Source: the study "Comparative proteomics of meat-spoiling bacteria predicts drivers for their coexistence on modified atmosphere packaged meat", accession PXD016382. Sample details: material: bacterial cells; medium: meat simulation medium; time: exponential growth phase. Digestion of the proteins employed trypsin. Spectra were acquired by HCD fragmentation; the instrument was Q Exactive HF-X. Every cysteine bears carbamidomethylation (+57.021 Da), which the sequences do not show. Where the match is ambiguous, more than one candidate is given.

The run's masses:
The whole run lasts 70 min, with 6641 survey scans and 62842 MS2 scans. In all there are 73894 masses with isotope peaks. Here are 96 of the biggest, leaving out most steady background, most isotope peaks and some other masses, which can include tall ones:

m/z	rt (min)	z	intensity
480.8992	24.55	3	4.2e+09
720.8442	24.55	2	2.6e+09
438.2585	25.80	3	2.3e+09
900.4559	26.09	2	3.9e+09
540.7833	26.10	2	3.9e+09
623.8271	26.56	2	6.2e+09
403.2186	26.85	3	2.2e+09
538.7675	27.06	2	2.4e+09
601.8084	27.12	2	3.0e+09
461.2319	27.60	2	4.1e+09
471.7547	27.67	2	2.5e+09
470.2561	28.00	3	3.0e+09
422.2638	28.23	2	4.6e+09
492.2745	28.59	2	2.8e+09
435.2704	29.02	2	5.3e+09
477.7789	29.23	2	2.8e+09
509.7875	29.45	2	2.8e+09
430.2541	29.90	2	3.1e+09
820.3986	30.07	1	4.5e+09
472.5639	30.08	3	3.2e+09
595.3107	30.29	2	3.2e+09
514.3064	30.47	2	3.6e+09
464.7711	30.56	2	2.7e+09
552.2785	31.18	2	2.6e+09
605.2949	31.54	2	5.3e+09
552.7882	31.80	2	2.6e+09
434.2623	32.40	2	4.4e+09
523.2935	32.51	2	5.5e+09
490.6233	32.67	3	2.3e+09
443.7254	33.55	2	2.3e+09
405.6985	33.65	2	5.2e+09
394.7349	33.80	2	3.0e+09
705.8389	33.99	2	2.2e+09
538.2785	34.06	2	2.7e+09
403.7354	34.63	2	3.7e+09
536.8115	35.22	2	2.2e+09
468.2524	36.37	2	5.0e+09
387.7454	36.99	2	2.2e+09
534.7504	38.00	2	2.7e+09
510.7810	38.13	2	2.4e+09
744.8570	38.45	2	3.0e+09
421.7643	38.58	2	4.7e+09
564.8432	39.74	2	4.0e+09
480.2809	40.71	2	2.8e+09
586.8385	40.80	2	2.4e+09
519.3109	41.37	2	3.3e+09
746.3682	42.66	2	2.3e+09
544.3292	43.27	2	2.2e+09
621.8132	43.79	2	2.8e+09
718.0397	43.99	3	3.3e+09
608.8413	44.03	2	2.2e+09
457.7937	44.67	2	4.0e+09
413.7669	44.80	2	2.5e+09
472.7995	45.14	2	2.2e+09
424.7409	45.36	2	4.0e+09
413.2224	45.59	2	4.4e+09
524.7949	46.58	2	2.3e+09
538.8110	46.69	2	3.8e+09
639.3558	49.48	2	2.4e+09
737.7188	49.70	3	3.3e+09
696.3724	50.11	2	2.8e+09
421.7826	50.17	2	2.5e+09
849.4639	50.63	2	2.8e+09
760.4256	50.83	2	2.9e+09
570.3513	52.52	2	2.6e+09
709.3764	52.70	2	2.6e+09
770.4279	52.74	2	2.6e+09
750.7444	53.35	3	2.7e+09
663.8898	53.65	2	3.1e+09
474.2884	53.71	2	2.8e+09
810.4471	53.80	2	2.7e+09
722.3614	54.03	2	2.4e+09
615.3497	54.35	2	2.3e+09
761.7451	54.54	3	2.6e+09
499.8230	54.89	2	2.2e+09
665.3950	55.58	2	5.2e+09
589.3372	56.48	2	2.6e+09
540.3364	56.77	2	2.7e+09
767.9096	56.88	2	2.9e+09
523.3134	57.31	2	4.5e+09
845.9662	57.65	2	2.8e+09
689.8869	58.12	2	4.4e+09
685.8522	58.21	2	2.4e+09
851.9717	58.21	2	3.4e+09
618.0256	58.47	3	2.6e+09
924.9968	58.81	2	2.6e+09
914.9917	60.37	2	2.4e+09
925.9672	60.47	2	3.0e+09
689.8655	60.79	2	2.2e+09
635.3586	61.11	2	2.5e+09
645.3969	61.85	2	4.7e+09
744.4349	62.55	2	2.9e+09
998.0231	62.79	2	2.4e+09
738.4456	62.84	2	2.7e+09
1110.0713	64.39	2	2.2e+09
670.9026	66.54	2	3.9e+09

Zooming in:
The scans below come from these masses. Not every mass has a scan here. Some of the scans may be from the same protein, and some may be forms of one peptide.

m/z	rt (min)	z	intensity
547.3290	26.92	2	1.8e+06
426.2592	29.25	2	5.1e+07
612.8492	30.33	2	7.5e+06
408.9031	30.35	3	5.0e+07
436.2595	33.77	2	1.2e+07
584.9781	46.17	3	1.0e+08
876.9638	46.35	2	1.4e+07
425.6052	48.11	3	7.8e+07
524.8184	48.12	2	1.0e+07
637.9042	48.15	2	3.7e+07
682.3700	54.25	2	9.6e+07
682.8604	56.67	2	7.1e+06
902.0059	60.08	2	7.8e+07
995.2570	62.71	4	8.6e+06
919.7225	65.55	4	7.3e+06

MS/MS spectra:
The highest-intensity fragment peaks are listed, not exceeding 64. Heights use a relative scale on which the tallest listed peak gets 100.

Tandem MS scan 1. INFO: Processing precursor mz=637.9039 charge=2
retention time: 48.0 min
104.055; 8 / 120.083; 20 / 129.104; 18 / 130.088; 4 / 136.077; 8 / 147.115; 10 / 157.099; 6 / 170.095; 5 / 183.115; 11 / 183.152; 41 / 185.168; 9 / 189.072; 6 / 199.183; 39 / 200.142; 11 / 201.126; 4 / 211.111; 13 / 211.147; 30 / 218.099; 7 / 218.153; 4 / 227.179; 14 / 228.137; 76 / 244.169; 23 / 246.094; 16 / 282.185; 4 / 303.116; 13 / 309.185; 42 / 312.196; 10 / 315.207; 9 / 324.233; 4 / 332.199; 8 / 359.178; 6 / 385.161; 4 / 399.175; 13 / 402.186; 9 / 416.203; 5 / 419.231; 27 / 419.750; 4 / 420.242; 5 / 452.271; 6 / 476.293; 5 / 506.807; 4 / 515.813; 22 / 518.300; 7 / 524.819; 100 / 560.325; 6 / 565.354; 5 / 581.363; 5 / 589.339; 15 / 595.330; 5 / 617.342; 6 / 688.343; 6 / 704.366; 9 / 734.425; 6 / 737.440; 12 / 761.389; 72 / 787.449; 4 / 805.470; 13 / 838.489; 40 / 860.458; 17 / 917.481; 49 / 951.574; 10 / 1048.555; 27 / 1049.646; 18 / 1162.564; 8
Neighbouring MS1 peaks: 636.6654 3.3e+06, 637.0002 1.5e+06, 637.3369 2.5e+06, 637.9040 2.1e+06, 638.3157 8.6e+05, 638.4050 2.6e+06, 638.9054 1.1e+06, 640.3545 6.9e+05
Annotation:
147.12  y1
244.17  y2
315.21  y3
452.27  y4
565.35  y5
737.44  y7
838.49  y8
419.75  y8++
951.57  y9
476.29  y9++
524.82  y10++
581.36  y11++
227.18  b2
324.23  b3
129.10  y1-H2O
130.09  y1-NH3
515.81  y10-H2O++
199.18  a2
312.20  internal PLT
Call: LLPLTTALHAPK
Est. probability: 0.99
Runners-up: n/a
Source protein: MBL fold metallo-hydrolase (RAK27_00565, A0AAW9JRE9)

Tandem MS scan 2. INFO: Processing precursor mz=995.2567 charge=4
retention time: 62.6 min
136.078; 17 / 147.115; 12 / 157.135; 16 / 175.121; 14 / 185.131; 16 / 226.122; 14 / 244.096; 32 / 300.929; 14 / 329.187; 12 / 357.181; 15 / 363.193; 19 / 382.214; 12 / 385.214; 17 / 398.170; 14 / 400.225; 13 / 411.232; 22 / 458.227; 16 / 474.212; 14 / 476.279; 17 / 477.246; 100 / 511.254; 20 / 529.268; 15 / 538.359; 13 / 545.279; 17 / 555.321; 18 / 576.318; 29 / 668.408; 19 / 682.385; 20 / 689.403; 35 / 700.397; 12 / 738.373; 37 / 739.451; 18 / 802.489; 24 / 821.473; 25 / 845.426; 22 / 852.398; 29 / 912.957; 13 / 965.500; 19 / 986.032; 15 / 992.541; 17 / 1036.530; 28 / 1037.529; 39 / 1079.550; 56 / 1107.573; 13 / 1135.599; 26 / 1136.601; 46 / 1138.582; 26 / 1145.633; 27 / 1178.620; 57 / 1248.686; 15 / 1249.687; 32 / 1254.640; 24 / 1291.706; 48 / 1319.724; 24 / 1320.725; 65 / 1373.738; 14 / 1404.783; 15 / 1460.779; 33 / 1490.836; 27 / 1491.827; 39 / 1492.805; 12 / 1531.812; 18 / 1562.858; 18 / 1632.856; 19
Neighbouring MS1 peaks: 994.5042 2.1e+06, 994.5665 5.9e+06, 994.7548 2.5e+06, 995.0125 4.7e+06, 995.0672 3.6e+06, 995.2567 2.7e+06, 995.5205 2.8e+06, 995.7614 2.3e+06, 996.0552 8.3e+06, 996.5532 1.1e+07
Annotation:
175.12  y1
821.47  y7
992.54  y9
1107.57  y10
1254.64  y11
1138.58  y31+++
185.13  b2
400.23  b4
845.43  b8
382.21  b4-H2O
545.28  b5-H2O
157.14  a2
136.08  Y immonium
Call: LANTYPNADLILSHWGTVDAPQMNVFN[Deamidated]GNPADLLHR isolated at M+2
Est. probability: 0.90
Runners-up: n/a
Source protein: MBL fold metallo-hydrolase (RAK27_00565, A0AAW9JRE9)

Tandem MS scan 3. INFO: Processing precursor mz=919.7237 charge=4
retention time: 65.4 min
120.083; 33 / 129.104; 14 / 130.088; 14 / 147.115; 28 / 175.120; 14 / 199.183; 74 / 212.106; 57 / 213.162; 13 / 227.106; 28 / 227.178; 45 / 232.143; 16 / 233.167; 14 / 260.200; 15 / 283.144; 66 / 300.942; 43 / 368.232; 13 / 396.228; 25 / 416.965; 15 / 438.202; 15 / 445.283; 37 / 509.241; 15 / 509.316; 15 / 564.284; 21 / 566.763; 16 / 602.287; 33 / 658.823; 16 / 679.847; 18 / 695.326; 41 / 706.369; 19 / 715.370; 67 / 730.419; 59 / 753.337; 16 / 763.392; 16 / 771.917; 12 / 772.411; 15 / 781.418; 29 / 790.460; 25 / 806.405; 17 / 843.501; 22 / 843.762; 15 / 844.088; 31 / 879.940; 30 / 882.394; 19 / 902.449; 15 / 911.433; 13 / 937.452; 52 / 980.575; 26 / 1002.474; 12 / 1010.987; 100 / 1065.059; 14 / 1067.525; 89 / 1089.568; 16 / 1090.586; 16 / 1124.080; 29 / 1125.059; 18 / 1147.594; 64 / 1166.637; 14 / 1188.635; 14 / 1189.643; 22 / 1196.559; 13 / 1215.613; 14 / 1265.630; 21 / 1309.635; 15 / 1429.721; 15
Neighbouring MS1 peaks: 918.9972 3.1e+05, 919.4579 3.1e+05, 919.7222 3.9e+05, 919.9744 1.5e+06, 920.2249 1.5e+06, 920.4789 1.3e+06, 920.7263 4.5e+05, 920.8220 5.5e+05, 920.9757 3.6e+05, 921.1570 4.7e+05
Annotation:
147.12  y1
260.20  y2
445.28  y4
730.42  y7
843.50  y8
980.58  y9
1166.64  y10
806.41  y14++
879.94  y15++
937.45  y16++
1010.99  y17++
1067.53  y18++
1124.08  y19++
843.76  y22+++
227.18  b2
790.46  b7
1147.59  b10
679.85  b12++
1429.72  b13
715.37  b13++
771.92  b14++
129.10  y1-H2O
130.09  y1-NH3
1002.47  y17-NH3++
706.37  b13-H2O++
763.39  b14-NH3++
1125.06  b20-H2O++
199.18  a2
212.11  internal PN
227.11  internal PE
283.14  internal PNA
396.23  internal PNAI
438.20  internal PEPN
509.24  internal PEPNA
509.32  internal PNAIL
564.28  internal PSHLE
695.33  internal PSHLEM
120.08  F immonium
Call: LLPSHLEMPEPNAILFDFSDNEWHIGLDNAIK
Est. probability: 0.99
Runners-up: n/a
Source protein: MBL fold metallo-hydrolase (RAK27_00565, A0AAW9JRE9)

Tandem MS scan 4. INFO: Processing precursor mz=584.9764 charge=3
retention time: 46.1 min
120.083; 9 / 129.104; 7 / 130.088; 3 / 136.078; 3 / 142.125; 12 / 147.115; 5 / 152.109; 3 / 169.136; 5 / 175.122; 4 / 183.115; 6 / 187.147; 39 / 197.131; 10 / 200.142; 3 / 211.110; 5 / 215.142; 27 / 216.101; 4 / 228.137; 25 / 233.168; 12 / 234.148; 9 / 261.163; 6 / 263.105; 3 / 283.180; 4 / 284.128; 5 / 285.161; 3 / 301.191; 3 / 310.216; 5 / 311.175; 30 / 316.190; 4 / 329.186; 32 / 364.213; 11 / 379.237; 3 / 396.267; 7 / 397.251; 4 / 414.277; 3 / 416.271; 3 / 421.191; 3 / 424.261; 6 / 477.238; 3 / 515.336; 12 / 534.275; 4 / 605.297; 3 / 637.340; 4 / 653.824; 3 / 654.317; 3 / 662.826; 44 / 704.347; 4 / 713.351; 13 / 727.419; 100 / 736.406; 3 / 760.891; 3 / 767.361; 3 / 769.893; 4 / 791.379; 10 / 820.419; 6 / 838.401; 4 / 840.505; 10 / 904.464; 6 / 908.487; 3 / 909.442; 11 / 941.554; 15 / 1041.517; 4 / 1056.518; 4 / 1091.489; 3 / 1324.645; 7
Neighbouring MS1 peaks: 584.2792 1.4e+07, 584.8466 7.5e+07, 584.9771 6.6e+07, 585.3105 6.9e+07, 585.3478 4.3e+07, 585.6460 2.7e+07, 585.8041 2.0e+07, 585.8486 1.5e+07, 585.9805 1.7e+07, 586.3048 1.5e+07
Annotation:
147.12  y1
234.15  y2
477.24  y4
605.30  y5
791.38  y6
904.46  y7
1041.52  y8
1324.65  y11
662.83  y11++
713.35  y12++
769.89  y13++
820.42  y14++
215.14  b2
129.10  y1-H2O
130.09  y1-NH3
653.82  y11-H2O++
654.32  y11-NH3++
704.35  y12-H2O++
760.89  y13-H2O++
197.13  b2-H2O
310.22  b3-H2O
187.15  a2
284.13  internal PAD
316.19  internal TLT
421.19  internal PADH
534.28  internal PADHL
Call: ITLTPADHLWQNESK
Est. probability: 0.99
Runners-up: n/a
Source protein: MBL fold metallo-hydrolase (RAK27_00565, A0AAW9JRE9)
Probable co-eluting peptide: LNTLPDVIQR (2+, m/z 584.84): y1 175.12, b2 228.14, b3 329.19, y4 515.34, y6 727.42, y7 840.51, y8 941.55

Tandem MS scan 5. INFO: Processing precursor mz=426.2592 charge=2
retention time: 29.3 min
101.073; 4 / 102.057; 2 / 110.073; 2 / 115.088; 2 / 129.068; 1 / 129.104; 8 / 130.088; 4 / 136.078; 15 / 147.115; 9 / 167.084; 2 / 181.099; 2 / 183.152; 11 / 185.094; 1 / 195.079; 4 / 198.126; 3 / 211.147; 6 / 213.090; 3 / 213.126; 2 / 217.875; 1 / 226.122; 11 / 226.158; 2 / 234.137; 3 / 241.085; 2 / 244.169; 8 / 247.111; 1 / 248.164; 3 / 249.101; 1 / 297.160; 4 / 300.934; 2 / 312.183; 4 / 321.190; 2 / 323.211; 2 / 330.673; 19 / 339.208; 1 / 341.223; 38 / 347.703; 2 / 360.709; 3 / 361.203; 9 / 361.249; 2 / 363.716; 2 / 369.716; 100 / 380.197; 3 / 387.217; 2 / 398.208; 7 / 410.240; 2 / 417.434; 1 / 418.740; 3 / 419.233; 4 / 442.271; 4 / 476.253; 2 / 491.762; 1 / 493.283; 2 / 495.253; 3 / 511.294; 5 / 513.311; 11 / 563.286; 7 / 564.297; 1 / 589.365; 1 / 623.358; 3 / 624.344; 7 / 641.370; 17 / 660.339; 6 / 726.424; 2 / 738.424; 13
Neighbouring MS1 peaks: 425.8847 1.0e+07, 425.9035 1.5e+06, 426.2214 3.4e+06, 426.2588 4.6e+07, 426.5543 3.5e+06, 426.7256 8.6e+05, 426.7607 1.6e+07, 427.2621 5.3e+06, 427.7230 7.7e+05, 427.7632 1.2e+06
Annotation:
147.12  y1
244.17  y2
341.22  y3
442.27  y4
513.31  y5
641.37  y6
321.19  y6++
738.42  y7
369.72  y7++
211.15  b2
339.21  b3
511.29  b5
129.10  y1-H2O
130.09  y1-NH3
226.16  y2-H2O
323.21  y3-H2O
213.13  y4-NH3++
623.36  y6-H2O
624.34  y6-NH3
312.18  y6-H2O++
360.71  y7-H2O++
361.20  y7-NH3++
493.28  b5-H2O
183.15  a2
198.13  internal PQ-CO
226.12  internal PQ
297.16  internal PQA
398.21  internal PQAT
101.07  Q immonium
Call: LPQATPPK
Est. probability: 0.99
Runners-up: n/a
Source protein: MBL fold metallo-hydrolase (RAK27_00565, A0AAW9JRE9)

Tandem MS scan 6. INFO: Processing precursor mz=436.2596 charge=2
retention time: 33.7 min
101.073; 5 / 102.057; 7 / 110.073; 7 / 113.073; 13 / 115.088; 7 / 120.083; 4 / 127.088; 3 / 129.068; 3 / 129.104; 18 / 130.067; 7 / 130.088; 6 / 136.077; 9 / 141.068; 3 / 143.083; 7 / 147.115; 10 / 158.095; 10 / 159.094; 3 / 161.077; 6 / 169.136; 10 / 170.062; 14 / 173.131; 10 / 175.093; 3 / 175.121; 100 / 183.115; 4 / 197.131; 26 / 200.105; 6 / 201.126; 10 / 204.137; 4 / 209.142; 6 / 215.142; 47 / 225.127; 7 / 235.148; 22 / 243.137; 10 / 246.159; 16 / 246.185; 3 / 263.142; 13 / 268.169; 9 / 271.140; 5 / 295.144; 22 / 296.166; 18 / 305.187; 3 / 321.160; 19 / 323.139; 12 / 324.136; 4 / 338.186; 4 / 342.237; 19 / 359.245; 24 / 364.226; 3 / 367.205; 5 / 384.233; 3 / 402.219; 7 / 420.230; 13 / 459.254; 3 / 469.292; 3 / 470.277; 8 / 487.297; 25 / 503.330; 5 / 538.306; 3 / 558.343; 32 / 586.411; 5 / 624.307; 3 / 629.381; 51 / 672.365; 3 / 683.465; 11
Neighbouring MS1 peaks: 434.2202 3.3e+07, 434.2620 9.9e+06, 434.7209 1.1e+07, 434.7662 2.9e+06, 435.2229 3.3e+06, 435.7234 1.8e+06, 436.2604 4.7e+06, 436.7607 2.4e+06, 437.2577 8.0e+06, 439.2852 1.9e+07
Annotation: no ion series assigned
Call: unassigned

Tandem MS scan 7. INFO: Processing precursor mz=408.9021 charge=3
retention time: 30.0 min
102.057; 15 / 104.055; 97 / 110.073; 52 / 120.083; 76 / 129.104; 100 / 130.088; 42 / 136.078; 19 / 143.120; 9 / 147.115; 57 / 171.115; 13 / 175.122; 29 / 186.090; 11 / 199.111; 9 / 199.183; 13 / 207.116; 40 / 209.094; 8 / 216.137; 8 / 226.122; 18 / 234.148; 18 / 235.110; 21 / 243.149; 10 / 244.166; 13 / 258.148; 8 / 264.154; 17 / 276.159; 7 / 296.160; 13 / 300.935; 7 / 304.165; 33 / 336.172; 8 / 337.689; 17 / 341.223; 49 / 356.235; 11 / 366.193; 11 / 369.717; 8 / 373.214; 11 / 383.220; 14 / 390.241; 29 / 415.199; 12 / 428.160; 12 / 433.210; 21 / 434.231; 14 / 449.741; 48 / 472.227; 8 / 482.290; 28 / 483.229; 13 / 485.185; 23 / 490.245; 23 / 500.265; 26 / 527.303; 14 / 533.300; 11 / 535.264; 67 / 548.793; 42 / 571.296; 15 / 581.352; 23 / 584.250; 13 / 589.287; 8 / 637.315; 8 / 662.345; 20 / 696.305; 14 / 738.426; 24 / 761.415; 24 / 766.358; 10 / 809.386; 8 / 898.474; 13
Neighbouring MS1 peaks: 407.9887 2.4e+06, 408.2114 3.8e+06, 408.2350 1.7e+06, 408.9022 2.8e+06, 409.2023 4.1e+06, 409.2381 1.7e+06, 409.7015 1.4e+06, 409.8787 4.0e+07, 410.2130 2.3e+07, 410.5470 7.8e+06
Relative to scan 5, the neutral mass is about 373.18 Da heavier. The peaks in common include that scan's y1, y2, y3, y7 and y7++.
Annotation:
147.12  y1
244.17  y2
341.22  y3
171.12  y3++
738.43  y7
369.72  y7++
129.10  y1-H2O
130.09  y1-NH3
434.23  b8-NH3++
356.24  internal NKL
104.06  M immonium
Call: MNKLPQATPPK
Est. probability: 0.90
Runners-up: n/a
Source protein: MBL fold metallo-hydrolase (RAK27_00565, A0AAW9JRE9)
Probable co-eluting peptide: MPTHVEVSAEK (3+, m/z 409.88): y2 276.16, y5 533.30, y6 662.35, y7 761.42, y8 898.47

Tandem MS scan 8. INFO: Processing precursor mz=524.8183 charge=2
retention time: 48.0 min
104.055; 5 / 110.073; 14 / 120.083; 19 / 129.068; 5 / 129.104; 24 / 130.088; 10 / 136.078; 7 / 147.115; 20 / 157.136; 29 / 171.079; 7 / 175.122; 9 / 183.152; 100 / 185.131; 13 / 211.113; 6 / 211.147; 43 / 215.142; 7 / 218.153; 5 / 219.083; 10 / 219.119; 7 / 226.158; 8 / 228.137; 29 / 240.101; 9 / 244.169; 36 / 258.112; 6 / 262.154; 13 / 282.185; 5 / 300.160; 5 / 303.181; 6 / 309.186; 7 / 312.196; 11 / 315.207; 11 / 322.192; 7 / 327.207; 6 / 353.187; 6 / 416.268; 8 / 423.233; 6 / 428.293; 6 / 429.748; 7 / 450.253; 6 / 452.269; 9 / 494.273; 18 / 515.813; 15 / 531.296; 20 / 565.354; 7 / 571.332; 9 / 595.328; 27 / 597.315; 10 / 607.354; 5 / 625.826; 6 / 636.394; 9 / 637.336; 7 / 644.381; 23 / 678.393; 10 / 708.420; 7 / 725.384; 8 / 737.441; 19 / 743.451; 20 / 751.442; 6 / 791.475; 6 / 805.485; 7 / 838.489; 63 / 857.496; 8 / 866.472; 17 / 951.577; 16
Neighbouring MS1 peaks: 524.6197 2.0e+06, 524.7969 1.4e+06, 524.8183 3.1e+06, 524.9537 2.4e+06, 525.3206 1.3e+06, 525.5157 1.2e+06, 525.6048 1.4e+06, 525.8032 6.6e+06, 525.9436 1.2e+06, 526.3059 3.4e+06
Against scan 1, this peptide measures about 226.17 Da lighter. The two peak together, so the shorter may have broken off the longer in the ion source. Recurring here: scan 1's y1, y2, y3, y4, y5, y7, y8 and y9.
Annotation:
147.12  y1
244.17  y2
315.21  y3
452.27  y4
565.35  y5
636.39  y6
737.44  y7
838.49  y8
951.58  y9
211.15  b2
312.20  b3
129.10  y1-H2O
130.09  y1-NH3
226.16  y2-H2O
183.15  a2
515.81  prec-H2O++
157.14  internal AL-CO
185.13  internal AL
215.14  internal LT
322.19  internal ALH
110.07  H immonium
Call: PLTTALHAPK
Est. probability: 0.99
Runners-up: n/a
Source protein: MBL fold metallo-hydrolase (RAK27_00565, A0AAW9JRE9)

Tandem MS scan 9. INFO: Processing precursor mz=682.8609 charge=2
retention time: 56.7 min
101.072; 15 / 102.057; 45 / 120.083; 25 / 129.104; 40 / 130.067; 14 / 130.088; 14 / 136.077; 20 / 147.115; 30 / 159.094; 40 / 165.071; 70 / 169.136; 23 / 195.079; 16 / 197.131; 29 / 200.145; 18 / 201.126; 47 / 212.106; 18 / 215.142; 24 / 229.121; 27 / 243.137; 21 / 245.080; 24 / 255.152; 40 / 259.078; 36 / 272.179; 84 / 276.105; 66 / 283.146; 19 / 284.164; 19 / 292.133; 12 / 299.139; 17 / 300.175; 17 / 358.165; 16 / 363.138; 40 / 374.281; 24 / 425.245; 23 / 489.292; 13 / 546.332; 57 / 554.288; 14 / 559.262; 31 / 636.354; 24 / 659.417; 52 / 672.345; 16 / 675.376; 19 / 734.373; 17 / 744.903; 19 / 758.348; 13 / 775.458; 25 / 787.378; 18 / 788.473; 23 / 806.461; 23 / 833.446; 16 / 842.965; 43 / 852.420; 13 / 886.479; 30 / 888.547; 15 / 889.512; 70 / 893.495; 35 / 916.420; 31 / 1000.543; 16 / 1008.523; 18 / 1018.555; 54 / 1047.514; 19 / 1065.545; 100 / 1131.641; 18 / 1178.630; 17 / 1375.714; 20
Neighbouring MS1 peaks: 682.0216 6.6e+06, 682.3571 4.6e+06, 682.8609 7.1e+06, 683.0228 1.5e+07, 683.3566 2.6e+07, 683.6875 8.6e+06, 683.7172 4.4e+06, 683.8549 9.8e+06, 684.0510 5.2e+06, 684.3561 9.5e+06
Annotation:
636.35  y5
806.46  y7
893.50  y8
1008.52  y9
1065.55  y10
1178.63  y11
300.18  b2
559.26  b5
272.18  a2
120.08  F immonium
159.09  W immonium
Call: WLGN[Deamidated]SGIFLNSR
Est. probability: 0.99
Runners-up: n/a
Source protein: MBL fold metallo-hydrolase (RAK27_00565, A0AAW9JRE9)

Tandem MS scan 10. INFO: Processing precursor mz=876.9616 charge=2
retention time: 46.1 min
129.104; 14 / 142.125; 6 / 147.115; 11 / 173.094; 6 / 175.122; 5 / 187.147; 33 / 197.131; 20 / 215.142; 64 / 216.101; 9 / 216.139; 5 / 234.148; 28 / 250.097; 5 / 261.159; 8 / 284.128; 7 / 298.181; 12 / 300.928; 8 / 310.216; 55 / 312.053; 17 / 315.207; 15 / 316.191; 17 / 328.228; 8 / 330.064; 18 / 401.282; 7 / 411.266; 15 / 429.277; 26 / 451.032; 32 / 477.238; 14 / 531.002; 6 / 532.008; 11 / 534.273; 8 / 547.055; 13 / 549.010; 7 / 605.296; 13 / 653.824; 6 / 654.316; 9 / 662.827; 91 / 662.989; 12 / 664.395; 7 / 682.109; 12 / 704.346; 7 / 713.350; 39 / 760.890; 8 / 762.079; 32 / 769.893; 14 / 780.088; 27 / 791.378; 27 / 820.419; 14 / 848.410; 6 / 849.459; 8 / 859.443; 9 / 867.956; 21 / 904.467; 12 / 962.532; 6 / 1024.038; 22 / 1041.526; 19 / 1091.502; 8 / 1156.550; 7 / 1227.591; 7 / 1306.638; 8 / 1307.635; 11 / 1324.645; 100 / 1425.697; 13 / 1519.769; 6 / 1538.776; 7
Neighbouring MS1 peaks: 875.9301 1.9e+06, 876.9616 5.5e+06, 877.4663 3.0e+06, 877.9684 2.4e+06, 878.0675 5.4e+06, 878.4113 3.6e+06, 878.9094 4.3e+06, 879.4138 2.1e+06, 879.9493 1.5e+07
Same neutral mass as scan 4, at another charge and at about the same time. Recurring here: scan 4's y6, y7, y8, y11, y11++, y12++, y13++ and y14++.
Annotation:
147.12  y1
234.15  y2
477.24  y4
605.30  y5
791.38  y6
904.47  y7
1041.53  y8
1156.55  y9
1227.59  y10
1324.65  y11
662.83  y11++
1425.70  y12
713.35  y12++
1538.78  y13
769.89  y13++
820.42  y14++
215.14  b2
328.23  b3
429.28  b4
849.46  b8
1519.77  b13
129.10  y1-H2O
216.14  y2-H2O
1306.64  y11-H2O
653.82  y11-H2O++
654.32  y11-NH3++
704.35  y12-H2O++
760.89  y13-H2O++
197.13  b2-H2O
310.22  b3-H2O
411.27  b4-H2O
187.15  a2
401.28  a4
867.96  prec-H2O++
284.13  internal PAD
298.18  internal TLT-H2O
316.19  internal TLT
534.27  internal PADHL
1307.64  y11-H2O iso1
Call: ITLTPADHLWQNESK
Est. probability: 0.99
Runners-up: n/a
Source protein: MBL fold metallo-hydrolase (RAK27_00565, A0AAW9JRE9)

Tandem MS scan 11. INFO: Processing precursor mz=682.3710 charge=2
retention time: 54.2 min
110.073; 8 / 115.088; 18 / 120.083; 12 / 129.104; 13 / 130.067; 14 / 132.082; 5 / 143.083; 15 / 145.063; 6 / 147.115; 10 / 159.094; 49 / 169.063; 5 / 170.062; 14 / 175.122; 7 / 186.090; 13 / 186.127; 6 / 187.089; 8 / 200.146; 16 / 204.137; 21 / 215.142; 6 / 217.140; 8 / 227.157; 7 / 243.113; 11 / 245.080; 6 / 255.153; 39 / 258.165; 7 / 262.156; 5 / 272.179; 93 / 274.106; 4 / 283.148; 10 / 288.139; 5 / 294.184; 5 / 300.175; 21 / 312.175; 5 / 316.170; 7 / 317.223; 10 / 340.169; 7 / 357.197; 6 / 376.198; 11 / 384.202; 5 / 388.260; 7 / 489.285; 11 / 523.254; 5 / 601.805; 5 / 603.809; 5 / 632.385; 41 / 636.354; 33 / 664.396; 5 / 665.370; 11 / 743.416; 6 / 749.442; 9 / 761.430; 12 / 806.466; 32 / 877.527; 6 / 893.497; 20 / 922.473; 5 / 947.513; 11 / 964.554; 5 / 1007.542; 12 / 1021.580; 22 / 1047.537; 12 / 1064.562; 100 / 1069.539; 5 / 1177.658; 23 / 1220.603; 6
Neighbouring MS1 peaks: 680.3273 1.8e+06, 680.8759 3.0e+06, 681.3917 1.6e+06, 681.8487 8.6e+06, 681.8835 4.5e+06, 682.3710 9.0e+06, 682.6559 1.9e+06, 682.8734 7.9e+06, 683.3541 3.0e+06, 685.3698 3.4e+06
Relative to scan 9, the neutral mass is about 0.98 Da lighter. The peaks in common include scan 9's b2, y5, y7 and y8. Shifted by that mass: that scan's y9 to 1007.54, y10 to 1064.56, y11 to 1177.66.
Annotation:
175.12  y1
262.16  y2
376.20  y3
489.29  y4
636.35  y5
749.44  y6
806.47  y7
893.50  y8
1007.54  y9
1064.56  y10
1177.66  y11
300.18  b2
357.20  b3
1047.54  y10-NH3
272.18  a2
145.06  internal SG
120.08  F immonium
159.09  W immonium
Call: WLGNSGIFLNSR
Est. probability: 0.99
Runners-up: n/a
Source protein: MBL fold metallo-hydrolase (RAK27_00565, A0AAW9JRE9)

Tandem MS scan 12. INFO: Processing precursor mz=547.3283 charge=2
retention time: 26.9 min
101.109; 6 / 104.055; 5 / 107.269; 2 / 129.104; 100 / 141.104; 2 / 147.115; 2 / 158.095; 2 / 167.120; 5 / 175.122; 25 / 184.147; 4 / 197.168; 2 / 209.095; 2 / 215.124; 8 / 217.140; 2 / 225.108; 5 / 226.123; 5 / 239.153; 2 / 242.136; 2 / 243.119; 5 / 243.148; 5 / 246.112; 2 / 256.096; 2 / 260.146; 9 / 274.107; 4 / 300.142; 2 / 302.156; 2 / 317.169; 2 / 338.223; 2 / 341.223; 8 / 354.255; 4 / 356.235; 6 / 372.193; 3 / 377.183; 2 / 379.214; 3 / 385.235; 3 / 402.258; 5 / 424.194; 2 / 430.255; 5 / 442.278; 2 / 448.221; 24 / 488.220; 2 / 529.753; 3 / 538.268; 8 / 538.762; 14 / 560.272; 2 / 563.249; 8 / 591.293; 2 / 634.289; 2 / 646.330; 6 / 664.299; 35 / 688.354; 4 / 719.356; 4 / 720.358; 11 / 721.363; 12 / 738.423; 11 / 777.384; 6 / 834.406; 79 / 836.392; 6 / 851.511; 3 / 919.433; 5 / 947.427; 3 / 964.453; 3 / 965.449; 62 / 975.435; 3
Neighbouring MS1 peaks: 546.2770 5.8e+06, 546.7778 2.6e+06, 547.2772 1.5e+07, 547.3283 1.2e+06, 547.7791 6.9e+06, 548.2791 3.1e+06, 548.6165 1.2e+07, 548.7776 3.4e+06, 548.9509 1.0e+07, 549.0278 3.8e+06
Compared with scan 7, the neutral mass is about 131.04 Da lighter. The peaks in common include that scan's y1, y3 and y7.
Annotation:
147.12  y1
341.22  y3
738.42  y7
851.51  y8
243.15  b2
356.24  b3
129.10  y1-H2O
226.12  b2-NH3
338.22  b3-H2O
101.11  K immonium
Call: NKLPQATPPK
Est. probability: 0.90
Runners-up: n/a
Source protein: MBL fold metallo-hydrolase (RAK27_00565, A0AAW9JRE9)

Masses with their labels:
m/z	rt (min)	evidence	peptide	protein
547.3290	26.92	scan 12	NKLPQATPPK	MBL fold metallo-hydrolase (A0AAW9JRE9)
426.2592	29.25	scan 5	LPQATPPK	MBL fold metallo-hydrolase (A0AAW9JRE9)
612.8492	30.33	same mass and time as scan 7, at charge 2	MNKLPQATPPK	MBL fold metallo-hydrolase (A0AAW9JRE9)
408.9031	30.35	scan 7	MNKLPQATPPK	MBL fold metallo-hydrolase (A0AAW9JRE9)
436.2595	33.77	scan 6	unknown	-
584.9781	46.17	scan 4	ITLTPADHLWQNESK	MBL fold metallo-hydrolase (A0AAW9JRE9)
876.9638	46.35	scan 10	ITLTPADHLWQNESK	MBL fold metallo-hydrolase (A0AAW9JRE9)
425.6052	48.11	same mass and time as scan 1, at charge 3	LLPLTTALHAPK	MBL fold metallo-hydrolase (A0AAW9JRE9)
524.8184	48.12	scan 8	PLTTALHAPK	MBL fold metallo-hydrolase (A0AAW9JRE9)
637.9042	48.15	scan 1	LLPLTTALHAPK	MBL fold metallo-hydrolase (A0AAW9JRE9)
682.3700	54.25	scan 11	WLGNSGIFLNSR	MBL fold metallo-hydrolase (A0AAW9JRE9)
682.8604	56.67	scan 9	WLGN[Deamidated]SGIFLNSR	MBL fold metallo-hydrolase (A0AAW9JRE9)
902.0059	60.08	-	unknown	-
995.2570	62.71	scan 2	LANTYPNADLILSHWGTVDAPQMNVFN[Deamidated]GNPADLLHR isolated at M+2	MBL fold metallo-hydrolase (A0AAW9JRE9)
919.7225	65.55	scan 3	LLPSHLEMPEPNAILFDFSDNEWHIGLDNAIK	MBL fold metallo-hydrolase (A0AAW9JRE9)

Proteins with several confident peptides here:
- Scans 1, 2, 3, 4, 5, 7, 8, 9, 10, 11 and 12: 9 peptides of MBL fold metallo-hydrolase (RAK27_00565, A0AAW9JRE9). These scans cover residues 1-11, 30-41, 93-104, 134-148 and 179-246 of its 266 residues.